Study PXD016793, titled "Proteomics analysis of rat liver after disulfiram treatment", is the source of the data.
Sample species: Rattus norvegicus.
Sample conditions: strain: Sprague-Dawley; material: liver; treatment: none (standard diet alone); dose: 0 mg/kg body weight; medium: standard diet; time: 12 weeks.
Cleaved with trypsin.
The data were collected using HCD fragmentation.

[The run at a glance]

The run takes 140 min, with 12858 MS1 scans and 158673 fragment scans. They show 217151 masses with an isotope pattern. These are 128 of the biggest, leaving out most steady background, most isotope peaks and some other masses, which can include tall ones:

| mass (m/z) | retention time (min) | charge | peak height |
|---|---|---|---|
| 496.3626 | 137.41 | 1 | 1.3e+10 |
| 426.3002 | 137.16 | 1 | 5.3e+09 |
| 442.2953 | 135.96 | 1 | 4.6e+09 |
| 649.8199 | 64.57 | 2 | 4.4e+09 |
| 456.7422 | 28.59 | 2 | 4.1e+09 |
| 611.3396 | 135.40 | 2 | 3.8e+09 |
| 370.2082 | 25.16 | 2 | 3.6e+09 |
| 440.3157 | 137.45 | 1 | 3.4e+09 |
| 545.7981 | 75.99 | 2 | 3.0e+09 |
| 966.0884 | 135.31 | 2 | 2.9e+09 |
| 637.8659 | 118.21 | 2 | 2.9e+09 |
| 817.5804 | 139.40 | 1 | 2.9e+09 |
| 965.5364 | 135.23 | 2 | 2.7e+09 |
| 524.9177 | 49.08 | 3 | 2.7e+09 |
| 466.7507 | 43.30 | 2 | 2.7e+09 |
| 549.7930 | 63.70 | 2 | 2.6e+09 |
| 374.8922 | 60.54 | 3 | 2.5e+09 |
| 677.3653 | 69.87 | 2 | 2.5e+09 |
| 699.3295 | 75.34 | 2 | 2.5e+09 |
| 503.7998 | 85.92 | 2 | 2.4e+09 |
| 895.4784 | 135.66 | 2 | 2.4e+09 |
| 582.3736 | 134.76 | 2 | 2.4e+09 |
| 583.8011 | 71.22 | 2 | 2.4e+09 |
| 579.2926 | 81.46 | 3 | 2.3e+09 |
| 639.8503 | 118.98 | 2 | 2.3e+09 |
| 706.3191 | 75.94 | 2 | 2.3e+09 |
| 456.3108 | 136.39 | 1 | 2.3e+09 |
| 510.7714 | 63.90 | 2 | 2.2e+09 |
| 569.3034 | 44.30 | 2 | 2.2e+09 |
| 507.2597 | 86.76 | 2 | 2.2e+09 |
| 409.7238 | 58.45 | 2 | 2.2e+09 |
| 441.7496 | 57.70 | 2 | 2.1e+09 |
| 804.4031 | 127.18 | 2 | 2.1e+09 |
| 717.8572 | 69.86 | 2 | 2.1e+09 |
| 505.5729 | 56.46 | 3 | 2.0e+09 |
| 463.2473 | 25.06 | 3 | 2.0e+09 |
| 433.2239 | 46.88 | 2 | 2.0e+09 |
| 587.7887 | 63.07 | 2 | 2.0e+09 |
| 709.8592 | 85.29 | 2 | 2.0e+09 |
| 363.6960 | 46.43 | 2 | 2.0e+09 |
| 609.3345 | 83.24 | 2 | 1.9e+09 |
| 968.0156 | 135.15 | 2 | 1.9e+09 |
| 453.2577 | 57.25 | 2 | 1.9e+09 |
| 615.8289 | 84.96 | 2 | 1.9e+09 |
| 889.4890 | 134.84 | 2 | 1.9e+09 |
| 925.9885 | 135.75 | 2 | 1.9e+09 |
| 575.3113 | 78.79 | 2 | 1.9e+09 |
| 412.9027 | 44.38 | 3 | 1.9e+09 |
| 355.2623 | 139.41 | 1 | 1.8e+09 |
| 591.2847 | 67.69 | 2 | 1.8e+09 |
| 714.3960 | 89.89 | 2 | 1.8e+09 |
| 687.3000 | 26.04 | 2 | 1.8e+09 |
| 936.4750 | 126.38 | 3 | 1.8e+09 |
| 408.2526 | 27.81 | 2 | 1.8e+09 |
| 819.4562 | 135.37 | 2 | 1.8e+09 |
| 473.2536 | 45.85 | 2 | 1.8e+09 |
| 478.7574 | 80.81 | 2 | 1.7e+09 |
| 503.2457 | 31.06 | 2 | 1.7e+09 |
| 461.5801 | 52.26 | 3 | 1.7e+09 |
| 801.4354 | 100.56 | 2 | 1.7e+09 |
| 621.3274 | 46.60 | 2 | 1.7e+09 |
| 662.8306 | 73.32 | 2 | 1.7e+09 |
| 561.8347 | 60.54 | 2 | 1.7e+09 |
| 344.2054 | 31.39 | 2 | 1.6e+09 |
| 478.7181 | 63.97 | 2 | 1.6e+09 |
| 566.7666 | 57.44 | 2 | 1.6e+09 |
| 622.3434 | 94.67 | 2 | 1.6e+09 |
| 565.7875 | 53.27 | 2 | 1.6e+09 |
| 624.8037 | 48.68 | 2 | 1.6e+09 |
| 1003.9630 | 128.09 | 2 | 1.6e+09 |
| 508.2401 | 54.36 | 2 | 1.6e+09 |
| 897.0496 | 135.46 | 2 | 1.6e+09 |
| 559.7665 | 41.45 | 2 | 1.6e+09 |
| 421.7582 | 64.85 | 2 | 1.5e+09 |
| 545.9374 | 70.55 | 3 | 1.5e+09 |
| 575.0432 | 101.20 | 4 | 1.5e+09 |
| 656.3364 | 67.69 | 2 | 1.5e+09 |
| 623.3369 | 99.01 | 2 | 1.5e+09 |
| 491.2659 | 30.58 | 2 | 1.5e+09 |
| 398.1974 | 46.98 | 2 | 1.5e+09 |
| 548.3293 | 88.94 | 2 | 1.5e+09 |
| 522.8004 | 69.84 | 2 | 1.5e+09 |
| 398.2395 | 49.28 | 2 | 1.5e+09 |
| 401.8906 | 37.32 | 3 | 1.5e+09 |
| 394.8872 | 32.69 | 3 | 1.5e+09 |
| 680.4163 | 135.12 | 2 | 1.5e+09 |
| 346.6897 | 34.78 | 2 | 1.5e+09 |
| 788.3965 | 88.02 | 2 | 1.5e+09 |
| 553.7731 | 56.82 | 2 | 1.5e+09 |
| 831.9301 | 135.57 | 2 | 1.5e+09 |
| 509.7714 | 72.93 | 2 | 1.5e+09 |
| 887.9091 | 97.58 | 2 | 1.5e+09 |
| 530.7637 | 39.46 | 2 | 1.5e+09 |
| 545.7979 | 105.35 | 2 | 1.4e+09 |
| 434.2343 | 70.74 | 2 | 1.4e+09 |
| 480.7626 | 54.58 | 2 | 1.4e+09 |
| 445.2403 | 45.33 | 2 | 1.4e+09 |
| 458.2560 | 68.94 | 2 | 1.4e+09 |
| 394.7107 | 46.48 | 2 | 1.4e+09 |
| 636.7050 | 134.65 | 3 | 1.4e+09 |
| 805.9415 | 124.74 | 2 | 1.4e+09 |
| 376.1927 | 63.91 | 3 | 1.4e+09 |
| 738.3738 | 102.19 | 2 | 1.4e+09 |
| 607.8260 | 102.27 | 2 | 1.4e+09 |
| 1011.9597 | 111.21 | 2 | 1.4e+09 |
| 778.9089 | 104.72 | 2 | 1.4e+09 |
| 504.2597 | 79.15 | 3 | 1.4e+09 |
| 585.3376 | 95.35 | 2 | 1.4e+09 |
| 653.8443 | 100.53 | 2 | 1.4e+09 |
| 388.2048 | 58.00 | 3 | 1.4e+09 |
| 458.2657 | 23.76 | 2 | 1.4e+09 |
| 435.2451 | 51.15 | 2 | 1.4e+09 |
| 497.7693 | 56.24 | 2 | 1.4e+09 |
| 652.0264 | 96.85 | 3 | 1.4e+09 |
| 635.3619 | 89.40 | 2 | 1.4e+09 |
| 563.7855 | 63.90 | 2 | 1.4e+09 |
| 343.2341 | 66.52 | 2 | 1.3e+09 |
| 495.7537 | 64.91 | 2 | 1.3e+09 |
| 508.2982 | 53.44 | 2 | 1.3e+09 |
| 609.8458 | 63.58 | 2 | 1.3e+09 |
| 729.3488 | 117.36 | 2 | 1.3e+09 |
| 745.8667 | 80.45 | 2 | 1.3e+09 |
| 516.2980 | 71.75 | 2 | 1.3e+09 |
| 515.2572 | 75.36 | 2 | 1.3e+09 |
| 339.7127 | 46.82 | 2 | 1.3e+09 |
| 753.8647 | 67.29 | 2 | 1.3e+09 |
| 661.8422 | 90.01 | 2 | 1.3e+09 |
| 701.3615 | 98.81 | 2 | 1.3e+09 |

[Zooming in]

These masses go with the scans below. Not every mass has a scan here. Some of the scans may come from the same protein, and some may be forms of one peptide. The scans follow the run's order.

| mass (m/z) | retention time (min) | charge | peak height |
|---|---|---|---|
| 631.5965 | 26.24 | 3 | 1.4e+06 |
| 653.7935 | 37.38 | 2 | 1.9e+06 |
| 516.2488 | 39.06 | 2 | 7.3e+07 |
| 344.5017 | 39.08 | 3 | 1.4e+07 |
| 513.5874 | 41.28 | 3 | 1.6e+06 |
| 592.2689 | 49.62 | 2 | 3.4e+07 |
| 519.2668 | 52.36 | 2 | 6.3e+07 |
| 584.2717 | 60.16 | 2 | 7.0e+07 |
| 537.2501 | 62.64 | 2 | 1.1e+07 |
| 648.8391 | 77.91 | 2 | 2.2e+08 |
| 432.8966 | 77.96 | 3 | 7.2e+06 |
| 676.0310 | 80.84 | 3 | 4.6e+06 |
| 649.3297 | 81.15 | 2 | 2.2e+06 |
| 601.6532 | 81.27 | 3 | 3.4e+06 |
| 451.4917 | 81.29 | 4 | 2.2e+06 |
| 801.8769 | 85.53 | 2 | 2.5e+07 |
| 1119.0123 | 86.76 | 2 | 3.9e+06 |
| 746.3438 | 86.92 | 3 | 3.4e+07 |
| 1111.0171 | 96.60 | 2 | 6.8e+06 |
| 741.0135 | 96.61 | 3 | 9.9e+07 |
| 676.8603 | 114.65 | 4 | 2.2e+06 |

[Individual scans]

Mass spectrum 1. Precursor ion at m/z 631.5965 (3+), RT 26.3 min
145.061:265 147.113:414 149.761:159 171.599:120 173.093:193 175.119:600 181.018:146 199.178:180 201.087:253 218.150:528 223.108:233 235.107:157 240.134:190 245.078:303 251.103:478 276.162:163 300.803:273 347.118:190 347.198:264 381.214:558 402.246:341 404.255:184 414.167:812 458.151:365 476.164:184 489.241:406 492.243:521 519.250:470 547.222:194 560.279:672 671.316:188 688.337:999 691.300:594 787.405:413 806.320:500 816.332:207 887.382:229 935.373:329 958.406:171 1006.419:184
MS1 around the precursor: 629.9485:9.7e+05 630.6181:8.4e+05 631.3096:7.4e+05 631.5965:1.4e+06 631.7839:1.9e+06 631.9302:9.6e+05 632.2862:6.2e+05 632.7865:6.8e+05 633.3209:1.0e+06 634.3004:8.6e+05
Peptide: EKADGGEEAAEDGDGDATR (very high)
From: H/ACA ribonucleoprotein complex subunit DKC1 (Dkc1, P40615)
Annotated peaks:
mz,ion
175.119,y1
223.108,y4-NH3²⁺
240.134,b2-H2O
276.162,y2
347.198,y3
519.250,y5
691.300,y7
806.320,y8
816.332,b8
887.382,b9
935.373,y9
958.406,b10
1006.419,y10
Probable second peptide in the scan: SGSDEVQAGQER, 2+, precursor 631.78. Ions: b2 145.061, b4 347.118, y4 489.241, y5 560.279, y6 688.337, y7 787.405

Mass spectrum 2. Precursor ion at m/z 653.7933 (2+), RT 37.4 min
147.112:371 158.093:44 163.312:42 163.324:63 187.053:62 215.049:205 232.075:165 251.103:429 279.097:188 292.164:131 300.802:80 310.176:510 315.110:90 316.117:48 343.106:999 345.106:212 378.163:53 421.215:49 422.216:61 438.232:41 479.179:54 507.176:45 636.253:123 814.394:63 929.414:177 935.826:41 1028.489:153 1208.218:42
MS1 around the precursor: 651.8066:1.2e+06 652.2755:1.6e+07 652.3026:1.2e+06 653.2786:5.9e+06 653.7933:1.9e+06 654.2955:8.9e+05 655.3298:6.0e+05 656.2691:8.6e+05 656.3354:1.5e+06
Peptide: DYVDYSDSSKK (high)
From: H/ACA ribonucleoprotein complex subunit DKC1 (Dkc1, P40615)
Annotated peaks:
mz,ion
147.112,y1
251.103,a2
279.097,b2
378.163,b3
814.394,y7
929.414,y8
1028.489,y9

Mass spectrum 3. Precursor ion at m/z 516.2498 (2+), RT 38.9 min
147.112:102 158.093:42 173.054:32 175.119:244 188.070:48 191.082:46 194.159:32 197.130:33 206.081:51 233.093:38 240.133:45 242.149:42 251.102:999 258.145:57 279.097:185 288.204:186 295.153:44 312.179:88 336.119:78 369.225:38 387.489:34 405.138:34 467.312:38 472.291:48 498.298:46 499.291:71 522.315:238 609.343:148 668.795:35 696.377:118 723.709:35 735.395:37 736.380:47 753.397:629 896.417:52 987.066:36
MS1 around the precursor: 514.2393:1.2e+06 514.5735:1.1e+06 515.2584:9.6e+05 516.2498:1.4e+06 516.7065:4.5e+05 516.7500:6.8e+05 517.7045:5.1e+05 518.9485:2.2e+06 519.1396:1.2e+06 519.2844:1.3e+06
Peptide: DYGSSPLHR (very high)
From: Polypyrimidine tract-binding protein 1 (Ptbp1, Q00438)
Annotated peaks:
mz,ion
158.093,y1-NH3
175.119,y1
251.102,a2
279.097,b2
295.153,y2-NH3
312.179,y2
336.119,b3
405.138,b4-H2O
522.315,y4
609.343,y5
696.377,y6
735.395,y7-H2O
736.380,y7-NH3
753.397,y7

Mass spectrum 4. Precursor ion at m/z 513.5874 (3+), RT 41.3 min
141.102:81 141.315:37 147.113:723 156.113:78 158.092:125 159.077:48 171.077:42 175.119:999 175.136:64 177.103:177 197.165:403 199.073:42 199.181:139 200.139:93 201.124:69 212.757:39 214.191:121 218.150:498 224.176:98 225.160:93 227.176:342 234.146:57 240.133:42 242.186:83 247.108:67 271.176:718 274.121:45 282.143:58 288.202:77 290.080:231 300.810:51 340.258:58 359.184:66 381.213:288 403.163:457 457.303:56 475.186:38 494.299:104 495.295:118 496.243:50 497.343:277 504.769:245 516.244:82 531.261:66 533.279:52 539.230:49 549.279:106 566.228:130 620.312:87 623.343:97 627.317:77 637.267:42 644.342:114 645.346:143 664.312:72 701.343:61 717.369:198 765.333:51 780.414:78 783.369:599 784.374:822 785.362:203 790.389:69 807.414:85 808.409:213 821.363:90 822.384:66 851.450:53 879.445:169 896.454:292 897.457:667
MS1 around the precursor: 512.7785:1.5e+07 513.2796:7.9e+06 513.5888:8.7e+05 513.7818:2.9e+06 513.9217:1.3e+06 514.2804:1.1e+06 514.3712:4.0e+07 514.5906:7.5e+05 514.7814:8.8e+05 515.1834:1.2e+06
Peptide: HGRPTDGTPASWTR (high)
From: H/ACA ribonucleoprotein complex subunit DKC1 (Dkc1, P40615)
Annotated peaks:
mz,ion
158.092,y1-NH3
175.119,y1
359.184,y6²⁺
531.261,y4-H2O
549.279,b5
620.312,y5
664.312,b6
701.343,y13²⁺
717.369,y6
822.384,b8

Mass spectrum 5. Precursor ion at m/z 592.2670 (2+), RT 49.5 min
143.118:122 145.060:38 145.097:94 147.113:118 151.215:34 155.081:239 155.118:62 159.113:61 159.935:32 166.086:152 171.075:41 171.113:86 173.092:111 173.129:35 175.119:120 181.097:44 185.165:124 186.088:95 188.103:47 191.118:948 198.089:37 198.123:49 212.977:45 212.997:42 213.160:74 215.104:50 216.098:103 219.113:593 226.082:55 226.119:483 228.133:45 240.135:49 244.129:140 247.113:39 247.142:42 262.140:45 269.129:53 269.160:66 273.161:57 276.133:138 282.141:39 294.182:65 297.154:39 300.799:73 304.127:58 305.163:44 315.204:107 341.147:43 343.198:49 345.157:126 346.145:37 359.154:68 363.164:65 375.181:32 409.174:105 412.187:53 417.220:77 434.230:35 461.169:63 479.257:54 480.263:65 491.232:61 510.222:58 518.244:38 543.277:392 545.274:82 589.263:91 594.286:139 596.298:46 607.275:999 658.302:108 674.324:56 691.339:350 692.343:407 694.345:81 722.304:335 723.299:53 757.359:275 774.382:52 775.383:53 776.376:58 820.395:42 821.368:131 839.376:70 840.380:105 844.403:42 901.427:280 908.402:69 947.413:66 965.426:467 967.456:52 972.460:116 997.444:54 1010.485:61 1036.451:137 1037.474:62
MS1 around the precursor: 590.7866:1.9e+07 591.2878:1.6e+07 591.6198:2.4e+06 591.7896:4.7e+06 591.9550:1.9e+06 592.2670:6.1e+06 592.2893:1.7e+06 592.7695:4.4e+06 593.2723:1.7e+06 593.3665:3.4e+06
Peptide: FAGSVDPTM[Oxidation]DK (very high)
From: Argininosuccinate lyase (Asl, P20673)
Annotated peaks:
mz,ion
145.060,internal GS
147.113,y1
191.118,a2
198.089,internal AGS-H2O
215.104,internal VD
216.098,internal AGS
219.113,b2
244.129,y2-H2O
262.140,y2
276.133,b3
345.157,b4-H2O
346.145,internal PTM[Oxidation]
359.154,internal GSVD
363.164,b4
409.174,y3
461.169,internal DPTM[Oxidation]
510.222,y4
543.277,y5-CH4SO
589.263,y5-H2O
607.275,y5
658.302,y6-CH4SO
674.324,b7
722.304,y6
757.359,b8-H2O
821.368,y7
844.403,y8-CH4SO
901.427,y9-CH4SO
908.402,y8
947.413,y9-H2O
965.426,y9
972.460,y10-CH4SO
1036.451,y10
Probable second peptide in the scan: ATAVM[Oxidation]PDGQFK, 2+, precursor 590.79. Ions: b2 173.092, y2 294.182, b4 343.198, y4 479.257, y5 594.286, y6 691.339

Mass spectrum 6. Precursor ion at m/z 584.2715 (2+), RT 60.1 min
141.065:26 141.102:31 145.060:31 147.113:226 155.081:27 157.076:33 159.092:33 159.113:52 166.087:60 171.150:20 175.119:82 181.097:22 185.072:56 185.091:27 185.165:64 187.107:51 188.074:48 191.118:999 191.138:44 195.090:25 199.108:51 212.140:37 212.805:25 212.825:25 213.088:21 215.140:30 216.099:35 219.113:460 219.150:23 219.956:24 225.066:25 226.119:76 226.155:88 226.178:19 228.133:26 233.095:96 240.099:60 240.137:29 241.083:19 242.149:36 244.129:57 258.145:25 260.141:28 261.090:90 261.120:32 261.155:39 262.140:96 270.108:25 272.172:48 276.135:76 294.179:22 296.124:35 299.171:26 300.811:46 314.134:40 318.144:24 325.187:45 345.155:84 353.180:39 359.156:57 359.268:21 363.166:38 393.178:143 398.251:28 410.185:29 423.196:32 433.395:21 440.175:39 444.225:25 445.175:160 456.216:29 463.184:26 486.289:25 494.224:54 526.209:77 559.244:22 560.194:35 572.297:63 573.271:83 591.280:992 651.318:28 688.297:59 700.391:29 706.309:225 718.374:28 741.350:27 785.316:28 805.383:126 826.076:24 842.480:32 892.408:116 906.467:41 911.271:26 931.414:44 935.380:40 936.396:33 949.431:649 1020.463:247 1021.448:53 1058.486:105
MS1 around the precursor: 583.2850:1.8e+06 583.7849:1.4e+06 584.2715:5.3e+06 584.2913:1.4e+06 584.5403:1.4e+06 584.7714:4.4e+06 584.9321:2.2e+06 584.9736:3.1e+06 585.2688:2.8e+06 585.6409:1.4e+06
Relative to scan 5, the neutral mass is about 15.99 Da lighter. Shared peaks include that scan's b2, b3, b4, y1 and y2. Moved by the same mass: scan 5's y3 to 393.178, y4 to 494.224, y5 to 591.280, y6 to 706.309, y7 to 805.383.
Peptide: FAGSVDPTMDK (very high)
From: Argininosuccinate lyase (Asl, P20673)
Annotated peaks:
mz,ion
145.060,internal GS
147.113,y1
159.113,internal SV-CO
181.097,internal PT-H2O
185.091,internal DP-CO
187.107,internal SV
191.118,a2
199.108,internal PT
213.088,internal DP
216.099,internal AGS
219.113,b2
233.095,internal TM
244.129,y2-H2O
262.140,y2
276.135,b3
296.124,internal DPT-H2O
314.134,internal DPT
345.155,b4-H2O
359.156,internal GSVD
363.166,b4
393.178,y3
444.225,b5-H2O
445.175,internal DPTM
494.224,y4
573.271,y5-H2O
591.280,y5
688.297,y6-H2O
706.309,y6
805.383,y7
892.408,y8
931.414,y9-H2O
949.431,y9
1020.463,y10

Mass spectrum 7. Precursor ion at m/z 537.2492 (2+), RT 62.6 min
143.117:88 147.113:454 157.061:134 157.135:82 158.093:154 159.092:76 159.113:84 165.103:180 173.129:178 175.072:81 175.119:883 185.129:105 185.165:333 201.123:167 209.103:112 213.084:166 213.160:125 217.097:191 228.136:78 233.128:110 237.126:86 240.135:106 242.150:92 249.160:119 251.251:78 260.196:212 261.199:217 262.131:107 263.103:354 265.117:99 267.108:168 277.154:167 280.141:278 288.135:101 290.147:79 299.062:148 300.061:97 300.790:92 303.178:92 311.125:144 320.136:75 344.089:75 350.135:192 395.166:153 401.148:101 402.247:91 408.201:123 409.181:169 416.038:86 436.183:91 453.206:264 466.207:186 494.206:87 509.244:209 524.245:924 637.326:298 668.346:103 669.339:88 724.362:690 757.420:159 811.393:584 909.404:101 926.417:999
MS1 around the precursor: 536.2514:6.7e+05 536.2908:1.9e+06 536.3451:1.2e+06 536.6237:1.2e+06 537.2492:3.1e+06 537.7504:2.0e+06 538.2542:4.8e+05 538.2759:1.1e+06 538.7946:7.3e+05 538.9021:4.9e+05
Peptide: FN[Deamidated]SSIAYDR (very high)
From: Argininosuccinate lyase (Asl, P20673)
Annotated peaks:
mz,ion
157.061,internal SS-H2O
157.135,internal IA-CO
158.093,y1-NH3
173.129,internal SI-CO
175.072,internal SS
175.119,y1
185.129,internal IA
201.123,internal SI
263.103,b2
290.147,y2
350.135,b3
436.183,y3-NH3
453.206,y3
524.245,y4
637.326,y5
724.362,y6
811.393,y7
909.404,y8-NH3
926.417,y8

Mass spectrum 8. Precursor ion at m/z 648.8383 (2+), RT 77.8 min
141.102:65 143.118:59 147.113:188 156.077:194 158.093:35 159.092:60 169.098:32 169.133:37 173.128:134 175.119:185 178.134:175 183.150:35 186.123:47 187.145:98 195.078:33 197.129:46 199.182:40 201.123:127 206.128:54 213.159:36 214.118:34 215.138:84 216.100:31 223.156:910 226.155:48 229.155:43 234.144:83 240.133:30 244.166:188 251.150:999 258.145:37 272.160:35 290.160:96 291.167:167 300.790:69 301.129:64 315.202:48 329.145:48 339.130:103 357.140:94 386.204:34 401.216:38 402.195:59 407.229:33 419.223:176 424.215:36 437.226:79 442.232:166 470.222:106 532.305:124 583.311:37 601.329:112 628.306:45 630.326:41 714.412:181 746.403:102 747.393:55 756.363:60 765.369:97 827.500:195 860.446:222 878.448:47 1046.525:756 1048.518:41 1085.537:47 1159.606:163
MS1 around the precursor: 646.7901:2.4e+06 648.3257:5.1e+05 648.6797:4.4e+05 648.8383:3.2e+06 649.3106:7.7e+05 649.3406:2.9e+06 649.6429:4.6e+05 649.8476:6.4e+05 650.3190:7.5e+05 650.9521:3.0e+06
Peptide: HLWNVDLQGSK (very high)
From: Argininosuccinate lyase (Asl, P20673)
Annotated peaks:
mz,ion
147.113,y1
159.092,immonium W
186.123,internal NV-CO
214.118,internal NV
223.156,a2
234.144,y2
251.150,b2
258.145,y5-NH3²⁺
291.167,y3
301.129,internal WN
329.145,internal NVD
386.204,internal LQGS
401.216,y4-H2O
402.195,y4-NH3
419.223,y4
437.226,b3
442.232,internal NVDL
532.305,y5
746.403,y7
765.369,b6
860.446,y8
878.448,b7
1046.525,y9
1159.606,y10

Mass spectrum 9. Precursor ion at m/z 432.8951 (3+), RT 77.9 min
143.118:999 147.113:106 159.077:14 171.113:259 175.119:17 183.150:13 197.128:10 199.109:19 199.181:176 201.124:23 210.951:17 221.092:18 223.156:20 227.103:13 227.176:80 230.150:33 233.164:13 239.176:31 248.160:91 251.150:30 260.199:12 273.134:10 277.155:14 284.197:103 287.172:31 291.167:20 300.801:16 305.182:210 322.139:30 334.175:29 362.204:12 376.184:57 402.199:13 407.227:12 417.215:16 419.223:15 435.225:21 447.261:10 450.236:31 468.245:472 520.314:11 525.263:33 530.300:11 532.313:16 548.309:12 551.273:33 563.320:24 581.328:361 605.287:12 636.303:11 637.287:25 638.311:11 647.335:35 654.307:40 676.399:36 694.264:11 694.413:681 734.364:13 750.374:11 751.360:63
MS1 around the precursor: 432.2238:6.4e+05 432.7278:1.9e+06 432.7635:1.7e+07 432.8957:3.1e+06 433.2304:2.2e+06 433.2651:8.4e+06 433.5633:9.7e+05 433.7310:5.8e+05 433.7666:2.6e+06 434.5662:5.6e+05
Same neutral mass as scan 8, in a different charge state and at about the same time. The peaks in common include that scan's b2, y1, y3, y4 and y5.
Peptide: HLWNVDLQGSK (high)
From: Argininosuccinate lyase (Asl, P20673)
Annotated peaks:
mz,ion
147.113,y1
223.156,a2
251.150,b2
291.167,y3
402.199,y4-NH3
419.223,y4
532.313,y5
551.273,b4
647.335,y6

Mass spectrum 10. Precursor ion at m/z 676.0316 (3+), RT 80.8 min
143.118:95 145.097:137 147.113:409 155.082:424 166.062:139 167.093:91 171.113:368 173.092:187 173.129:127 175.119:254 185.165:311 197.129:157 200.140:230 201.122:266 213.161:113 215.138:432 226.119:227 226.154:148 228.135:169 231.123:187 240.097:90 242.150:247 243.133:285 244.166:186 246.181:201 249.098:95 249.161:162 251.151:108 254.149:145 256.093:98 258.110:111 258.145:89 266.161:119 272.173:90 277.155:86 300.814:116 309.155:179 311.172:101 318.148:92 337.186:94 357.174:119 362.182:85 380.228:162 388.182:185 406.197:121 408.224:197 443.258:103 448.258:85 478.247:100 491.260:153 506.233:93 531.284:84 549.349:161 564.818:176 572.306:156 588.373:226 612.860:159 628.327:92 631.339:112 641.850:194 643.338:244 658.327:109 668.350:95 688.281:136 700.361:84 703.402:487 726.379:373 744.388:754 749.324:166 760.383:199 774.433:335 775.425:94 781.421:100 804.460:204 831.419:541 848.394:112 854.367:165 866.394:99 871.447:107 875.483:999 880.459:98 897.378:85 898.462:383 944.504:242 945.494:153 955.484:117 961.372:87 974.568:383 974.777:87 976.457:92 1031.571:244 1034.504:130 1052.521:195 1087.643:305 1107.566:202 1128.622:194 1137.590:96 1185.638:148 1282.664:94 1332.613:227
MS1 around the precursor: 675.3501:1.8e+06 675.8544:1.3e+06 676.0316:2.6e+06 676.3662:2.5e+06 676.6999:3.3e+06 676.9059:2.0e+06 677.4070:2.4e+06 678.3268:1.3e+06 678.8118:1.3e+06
Peptide: KATAAEATPGPGVTADAASIVK (very high)
From: H/ACA ribonucleoprotein complex subunit DKC1 (Dkc1, P40615)
Annotated peaks:
mz,ion
147.113,y1
200.140,b2
215.138,y4-NH3²⁺
246.181,y2
254.149,internal PGV
258.110,internal ADA
258.145,internal GVT
309.155,internal PGPG
311.172,internal GPGV
408.224,internal PGPGV
443.258,b5
564.818,y12²⁺
572.306,b6
588.373,y6
641.850,y14²⁺
643.338,b7
703.402,y7
726.379,b8-H2O
744.388,b8
774.433,y8
875.483,y9
880.459,b10-H2O
898.462,b10
974.568,y10
1031.571,y11
1052.521,b12
1128.622,y12
1185.638,y13
Probable second peptide in the scan: ELYLAENQIEK, 2+, precursor 675.35. Ions: b2 243.133, b3 406.197, y5 631.339, y6 760.383, y7 831.419, y8 944.504, y9 1107.566

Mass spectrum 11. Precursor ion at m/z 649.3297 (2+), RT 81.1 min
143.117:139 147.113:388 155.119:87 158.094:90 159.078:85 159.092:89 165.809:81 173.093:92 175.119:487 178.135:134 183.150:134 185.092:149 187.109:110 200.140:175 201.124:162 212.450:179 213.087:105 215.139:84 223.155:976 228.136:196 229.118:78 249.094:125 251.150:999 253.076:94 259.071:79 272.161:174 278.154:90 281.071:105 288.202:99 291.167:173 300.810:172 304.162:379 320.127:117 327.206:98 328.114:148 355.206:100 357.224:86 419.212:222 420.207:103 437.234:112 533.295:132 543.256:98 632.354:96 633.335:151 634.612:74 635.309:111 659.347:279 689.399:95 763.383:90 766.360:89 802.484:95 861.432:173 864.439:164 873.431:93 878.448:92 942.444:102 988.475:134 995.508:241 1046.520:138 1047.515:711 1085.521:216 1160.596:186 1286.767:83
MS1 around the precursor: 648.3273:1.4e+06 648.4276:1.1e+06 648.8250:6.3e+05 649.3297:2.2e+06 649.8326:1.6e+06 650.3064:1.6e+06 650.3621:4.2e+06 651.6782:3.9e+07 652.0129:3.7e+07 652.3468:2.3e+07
Relative to scan 9, the neutral mass is about 0.98 Da heavier. The peaks in common include that scan's b2, y1 and y3. Shifted by that mass: that scan's y4 to 420.207, y5 to 533.295.
Peptide: HLWNVDLQ[Deamidated]GSK (very high)
From: Argininosuccinate lyase (Asl, P20673)
Annotated peaks:
mz,ion
147.113,y1
159.092,immonium W
201.124,internal DL-CO
223.155,a2
229.118,internal DL
251.150,b2
291.167,y3
419.212,b3-H2O
420.207,y4
437.234,b3
533.295,y5
861.432,y8
878.448,b7
1046.520,b9-H2O
1047.515,y9
1160.596,y10

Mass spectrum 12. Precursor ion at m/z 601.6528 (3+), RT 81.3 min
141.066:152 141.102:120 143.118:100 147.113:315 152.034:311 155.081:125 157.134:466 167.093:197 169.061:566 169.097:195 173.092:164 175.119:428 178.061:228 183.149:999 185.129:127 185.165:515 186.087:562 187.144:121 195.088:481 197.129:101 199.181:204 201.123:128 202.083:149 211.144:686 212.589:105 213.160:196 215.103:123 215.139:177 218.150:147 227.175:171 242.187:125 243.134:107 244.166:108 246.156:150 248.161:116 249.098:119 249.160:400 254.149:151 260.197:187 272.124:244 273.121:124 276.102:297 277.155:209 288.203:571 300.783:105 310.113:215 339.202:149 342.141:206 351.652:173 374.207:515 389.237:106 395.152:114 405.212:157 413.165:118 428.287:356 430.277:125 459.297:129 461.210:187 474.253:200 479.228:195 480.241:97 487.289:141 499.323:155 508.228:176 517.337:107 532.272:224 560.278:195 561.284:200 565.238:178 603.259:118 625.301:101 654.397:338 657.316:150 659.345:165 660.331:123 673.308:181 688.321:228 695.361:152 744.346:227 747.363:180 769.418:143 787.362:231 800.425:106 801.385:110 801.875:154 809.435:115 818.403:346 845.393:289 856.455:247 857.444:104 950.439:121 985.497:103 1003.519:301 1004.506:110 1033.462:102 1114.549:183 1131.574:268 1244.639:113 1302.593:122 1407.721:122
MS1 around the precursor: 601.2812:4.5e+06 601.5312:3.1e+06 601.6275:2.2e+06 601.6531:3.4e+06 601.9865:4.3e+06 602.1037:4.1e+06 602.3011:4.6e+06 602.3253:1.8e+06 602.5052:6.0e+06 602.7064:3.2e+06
Peptide: GQPIYIQFSN[Deamidated]HKELK (very high)
From: Polypyrimidine tract-binding protein 1 (Ptbp1, Q00438)
Annotated peaks:
mz,ion
147.113,y1
169.061,b2-NH3
186.087,b2
242.187,y2-H2O
260.197,y2
389.237,y3
499.323,y4-H2O
517.337,y4
654.397,y5
695.361,y11-H2O²⁺
769.418,y6
800.425,b7
809.435,y13²⁺
856.455,y7
985.497,y8-H2O
1003.519,y8
1114.549,y9-NH3
1131.574,y9
1244.639,y10
1407.721,y11

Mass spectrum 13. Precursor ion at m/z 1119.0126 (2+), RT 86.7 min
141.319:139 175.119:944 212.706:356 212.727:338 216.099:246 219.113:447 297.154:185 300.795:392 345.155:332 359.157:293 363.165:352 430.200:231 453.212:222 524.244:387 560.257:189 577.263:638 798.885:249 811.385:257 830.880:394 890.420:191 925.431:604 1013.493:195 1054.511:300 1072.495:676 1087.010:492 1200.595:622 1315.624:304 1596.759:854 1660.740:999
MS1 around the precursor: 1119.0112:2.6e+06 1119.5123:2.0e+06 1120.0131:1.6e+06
Relative to scan 5, this peptide measures about 1053.49 Da heavier. Shared peaks include that scan's b2 and b4. Shifted by that mass: that scan's y1 to 1200.595 (y10 here), y2 to 1315.624 (y11 here), y5 to 1660.740 (y14 here).
Peptide: FAGSVDPTM[Oxidation]DKFNSSIAYDR (very high)
From: Argininosuccinate lyase (Asl, P20673)
Annotated peaks:
mz,ion
175.119,y1
216.099,internal AGS
219.113,b2
345.155,b4-H2O
359.157,internal GSVD
363.165,b4
453.212,y3
524.244,y4
577.263,b6
798.885,y14-CH4SO²⁺
811.385,y7
830.880,y14²⁺
925.431,y8
1054.511,y9-H2O
1072.495,y9
1087.010,parent-CH4SO²⁺
1200.595,y10
1315.624,y11
1596.759,y14-CH4SO
1660.740,y14

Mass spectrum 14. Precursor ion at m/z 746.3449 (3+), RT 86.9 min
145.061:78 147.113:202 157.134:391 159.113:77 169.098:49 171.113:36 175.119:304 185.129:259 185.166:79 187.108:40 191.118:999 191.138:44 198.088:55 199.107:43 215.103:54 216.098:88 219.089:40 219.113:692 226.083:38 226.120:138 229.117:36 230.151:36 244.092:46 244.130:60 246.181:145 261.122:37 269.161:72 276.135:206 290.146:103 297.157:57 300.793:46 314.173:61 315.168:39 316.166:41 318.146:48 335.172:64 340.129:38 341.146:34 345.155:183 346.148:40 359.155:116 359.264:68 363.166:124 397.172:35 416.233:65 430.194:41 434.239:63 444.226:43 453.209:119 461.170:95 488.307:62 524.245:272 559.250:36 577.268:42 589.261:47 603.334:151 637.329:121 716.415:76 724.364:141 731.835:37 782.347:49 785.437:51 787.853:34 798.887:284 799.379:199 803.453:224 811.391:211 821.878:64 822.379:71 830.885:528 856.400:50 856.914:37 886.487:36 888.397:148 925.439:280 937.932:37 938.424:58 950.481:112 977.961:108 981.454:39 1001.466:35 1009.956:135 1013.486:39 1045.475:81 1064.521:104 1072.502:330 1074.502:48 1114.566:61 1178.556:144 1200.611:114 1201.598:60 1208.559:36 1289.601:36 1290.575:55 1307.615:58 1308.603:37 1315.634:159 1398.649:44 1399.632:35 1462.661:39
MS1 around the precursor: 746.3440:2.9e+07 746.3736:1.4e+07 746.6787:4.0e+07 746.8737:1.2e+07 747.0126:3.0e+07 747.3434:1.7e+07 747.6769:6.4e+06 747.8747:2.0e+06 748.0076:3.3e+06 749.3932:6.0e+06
The same neutral mass as scan 13, at another charge and at about the same time. The peaks in common include scan 13's y3, y4, y7, y8, y9, y10, y11 and y14²⁺.
Peptide: FAGSVDPTM[Oxidation]DKFNSSIAYDR (very high)
From: Argininosuccinate lyase (Asl, P20673)
Annotated peaks:
mz,ion
145.061,internal GS
159.113,internal SV-CO
169.098,internal SV-H2O
171.113,internal PT-CO
175.119,y1
187.108,internal SV
191.118,a2
198.088,internal AGS-H2O
199.107,internal PT
215.103,internal VD
216.098,internal AGS
219.113,b2
244.130,internal DK
276.135,b3
290.146,y2
315.168,internal AGSV
335.172,a4
345.155,b4-H2O
359.155,internal GSVD
363.166,b4
444.226,b5-H2O
453.209,y3
461.170,internal DPTM[Oxidation]
524.245,y4
559.250,b6-H2O
577.268,b6
589.261,internal PTM[Oxidation]DK
637.329,y5
724.364,y6
731.835,y12²⁺
782.347,y13²⁺
798.887,y14-CH4SO²⁺
811.391,y7
821.878,y14-H2O²⁺
822.379,y14-NH3²⁺
830.885,y14²⁺
856.400,y15-CH4SO²⁺
888.397,y15²⁺
925.439,y8
937.932,y16²⁺
977.961,y18-CH4SO²⁺
981.454,y17²⁺
1009.956,y18²⁺
1045.475,y19²⁺
1072.502,y9
1200.611,y10
1315.634,y11
1462.661,y12
Probable second peptide in the scan: ALENNM[Oxidation]SLDEIVK, 2+, precursor 746.37. Ions: y1 147.113, b2 185.129, y2 246.181, b3 314.173, y3 359.264, y4 488.307, y5 603.334, y6 716.415, y7 803.453, y8 950.481, y9 1064.521, y11 1307.615

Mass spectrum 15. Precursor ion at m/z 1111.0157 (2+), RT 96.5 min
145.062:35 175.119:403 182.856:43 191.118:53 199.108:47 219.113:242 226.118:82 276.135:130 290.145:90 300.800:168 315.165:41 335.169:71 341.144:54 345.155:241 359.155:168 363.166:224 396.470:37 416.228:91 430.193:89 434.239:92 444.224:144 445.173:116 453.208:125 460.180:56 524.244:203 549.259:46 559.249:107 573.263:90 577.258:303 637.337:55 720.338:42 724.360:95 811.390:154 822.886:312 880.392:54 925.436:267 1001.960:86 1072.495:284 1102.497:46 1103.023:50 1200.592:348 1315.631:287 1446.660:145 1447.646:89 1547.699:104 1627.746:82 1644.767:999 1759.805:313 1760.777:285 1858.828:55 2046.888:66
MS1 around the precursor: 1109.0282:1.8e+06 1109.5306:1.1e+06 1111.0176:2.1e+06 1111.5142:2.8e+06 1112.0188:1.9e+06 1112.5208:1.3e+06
Compared with scan 13, the neutral mass is about 15.99 Da lighter. Recurring here: that scan's y1, y3, y4, y7, y8, y9, y10 and y11. Moved by the same mass, divided by the ion's charge: scan 13's y14 to 1644.767, y14²⁺ to 822.886.
Peptide: FAGSVDPTMDKFNSSIAYDR (very high)
From: Argininosuccinate lyase (Asl, P20673)
Annotated peaks:
mz,ion
145.062,internal GS
175.119,y1
191.118,a2
199.108,internal PT
219.113,b2
276.135,b3
290.145,y2
315.165,internal AGSV
335.169,a4
345.155,b4-H2O
359.155,internal GSVD
363.166,b4
444.224,b5-H2O
445.173,internal DPTM
453.208,y3
524.244,y4
559.249,b6-H2O
577.258,b6
637.337,y5
720.338,internal PTMDKF
724.360,y6
811.390,y7
822.886,y14²⁺
880.392,y15²⁺
925.436,y8
1001.960,y18²⁺
1072.495,y9
1102.497,parent-NH3²⁺
1200.592,y10
1315.631,y11
1446.660,y12
1547.699,y13
1627.746,y14-NH3
1644.767,y14
1759.805,y15
1858.828,y16
2046.888,b19

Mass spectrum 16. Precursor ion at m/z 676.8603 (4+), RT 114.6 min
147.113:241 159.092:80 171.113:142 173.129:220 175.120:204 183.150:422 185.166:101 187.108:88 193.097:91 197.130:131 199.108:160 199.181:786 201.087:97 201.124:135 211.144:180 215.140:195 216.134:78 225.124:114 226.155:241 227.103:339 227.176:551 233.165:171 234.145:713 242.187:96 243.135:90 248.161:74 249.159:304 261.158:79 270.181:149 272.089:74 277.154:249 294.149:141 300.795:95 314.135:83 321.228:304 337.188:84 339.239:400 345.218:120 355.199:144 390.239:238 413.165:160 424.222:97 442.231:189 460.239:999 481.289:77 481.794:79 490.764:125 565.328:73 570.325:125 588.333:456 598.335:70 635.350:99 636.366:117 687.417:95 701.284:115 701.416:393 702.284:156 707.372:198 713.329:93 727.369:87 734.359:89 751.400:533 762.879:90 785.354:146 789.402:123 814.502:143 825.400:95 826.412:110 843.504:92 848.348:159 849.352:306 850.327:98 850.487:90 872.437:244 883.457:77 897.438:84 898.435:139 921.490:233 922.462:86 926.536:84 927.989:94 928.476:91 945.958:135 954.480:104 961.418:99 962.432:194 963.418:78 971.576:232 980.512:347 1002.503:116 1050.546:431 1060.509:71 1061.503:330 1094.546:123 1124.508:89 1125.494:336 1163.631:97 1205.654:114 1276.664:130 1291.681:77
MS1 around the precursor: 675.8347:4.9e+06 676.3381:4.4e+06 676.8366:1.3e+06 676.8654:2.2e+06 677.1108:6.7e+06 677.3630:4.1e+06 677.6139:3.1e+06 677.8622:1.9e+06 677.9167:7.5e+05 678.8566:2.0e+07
Peptide: KPLPEADVAEIQHAEDFLIKPESK (very high)
From: H/ACA ribonucleoprotein complex subunit DKC1 (Dkc1, P40615)
Annotated peaks:
mz,ion
147.113,y1
171.113,internal VA
183.150,internal PL-CO
199.108,internal PE-CO
199.181,internal LI-CO
201.087,internal EA
211.144,internal PL
215.140,internal EI-CO
216.134,y2-H2O
225.124,internal EI-H2O
226.155,b2
227.103,internal PE
227.176,internal LI
233.165,internal FL-CO
234.145,y2
242.187,internal IK
243.135,internal EI
261.158,internal FL
314.135,internal PES
321.228,b3-H2O
337.188,internal KPE-H2O
339.239,b3
355.199,internal KPE
413.165,internal PEAD
442.231,y4-H2O
460.239,y4
481.289,y8²⁺
481.794,y8²⁺ 13C
565.328,b5
570.325,y5-H2O
588.333,y5
636.366,b6
701.416,y6
707.372,y12²⁺
734.359,b7-NH3
751.400,b7
762.879,y13-NH3²⁺
789.402,y21³⁺
814.502,y7
872.437,b16²⁺
883.457,y15-H2O²⁺
921.490,b9
927.989,y16²⁺
945.958,b17²⁺
1002.503,b18²⁺
1050.546,b10
1163.631,b11
1205.654,y10
1276.664,y11
1291.681,b12

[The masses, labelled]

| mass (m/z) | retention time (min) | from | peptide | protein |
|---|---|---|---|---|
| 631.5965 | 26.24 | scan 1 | EKADGGEEAAEDGDGDATR | Dkc1 |
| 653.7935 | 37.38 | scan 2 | DYVDYSDSSKK | Dkc1 |
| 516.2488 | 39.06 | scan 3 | DYGSSPLHR | Ptbp1 |
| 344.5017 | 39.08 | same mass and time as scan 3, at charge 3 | DYGSSPLHR | Ptbp1 |
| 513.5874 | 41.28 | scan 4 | HGRPTDGTPASWTR | Dkc1 |
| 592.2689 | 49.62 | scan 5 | FAGSVDPTM[Oxidation]DK | Asl |
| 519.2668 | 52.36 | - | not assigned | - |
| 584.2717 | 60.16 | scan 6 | FAGSVDPTMDK | Asl |
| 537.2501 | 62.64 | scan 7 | FN[Deamidated]SSIAYDR | Asl |
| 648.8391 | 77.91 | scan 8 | HLWNVDLQGSK | Asl |
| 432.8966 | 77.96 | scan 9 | HLWNVDLQGSK | Asl |
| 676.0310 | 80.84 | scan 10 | KATAAEATPGPGVTADAASIVK | Dkc1 |
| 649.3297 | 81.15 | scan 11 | HLWNVDLQ[Deamidated]GSK | Asl |
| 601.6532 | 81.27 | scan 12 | GQPIYIQFSN[Deamidated]HKELK | Ptbp1 |
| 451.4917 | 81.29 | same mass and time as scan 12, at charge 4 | GQPIYIQFSN[Deamidated]HKELK | Ptbp1 |
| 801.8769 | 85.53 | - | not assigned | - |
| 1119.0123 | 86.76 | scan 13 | FAGSVDPTM[Oxidation]DKFNSSIAYDR | Asl |
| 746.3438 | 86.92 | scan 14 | FAGSVDPTM[Oxidation]DKFNSSIAYDR | Asl |
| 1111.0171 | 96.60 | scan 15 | FAGSVDPTMDKFNSSIAYDR | Asl |
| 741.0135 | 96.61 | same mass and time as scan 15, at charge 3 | FAGSVDPTMDKFNSSIAYDR | Asl |
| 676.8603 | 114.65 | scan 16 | KPLPEADVAEIQHAEDFLIKPESK | Dkc1 |

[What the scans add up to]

- Scans 1, 2, 4, 10 and 16: 5 peptides of H/ACA ribonucleoprotein complex subunit DKC1 (Dkc1, P40615). These scans cover residues 21-44, 402-447 and 476-494 of its 509 residues.
- Scans 3 and 12: 2 peptides of Polypyrimidine tract-binding protein 1 (Ptbp1, Q00438). These scans cover residues 122-136 and 454-462 of its 556 residues.
- Scans 5, 6, 7, 8, 9, 11, 13, 14 and 15: 4 peptides of Argininosuccinate lyase (Asl, P20673). These scans cover residues 13-43 of its 461 residues.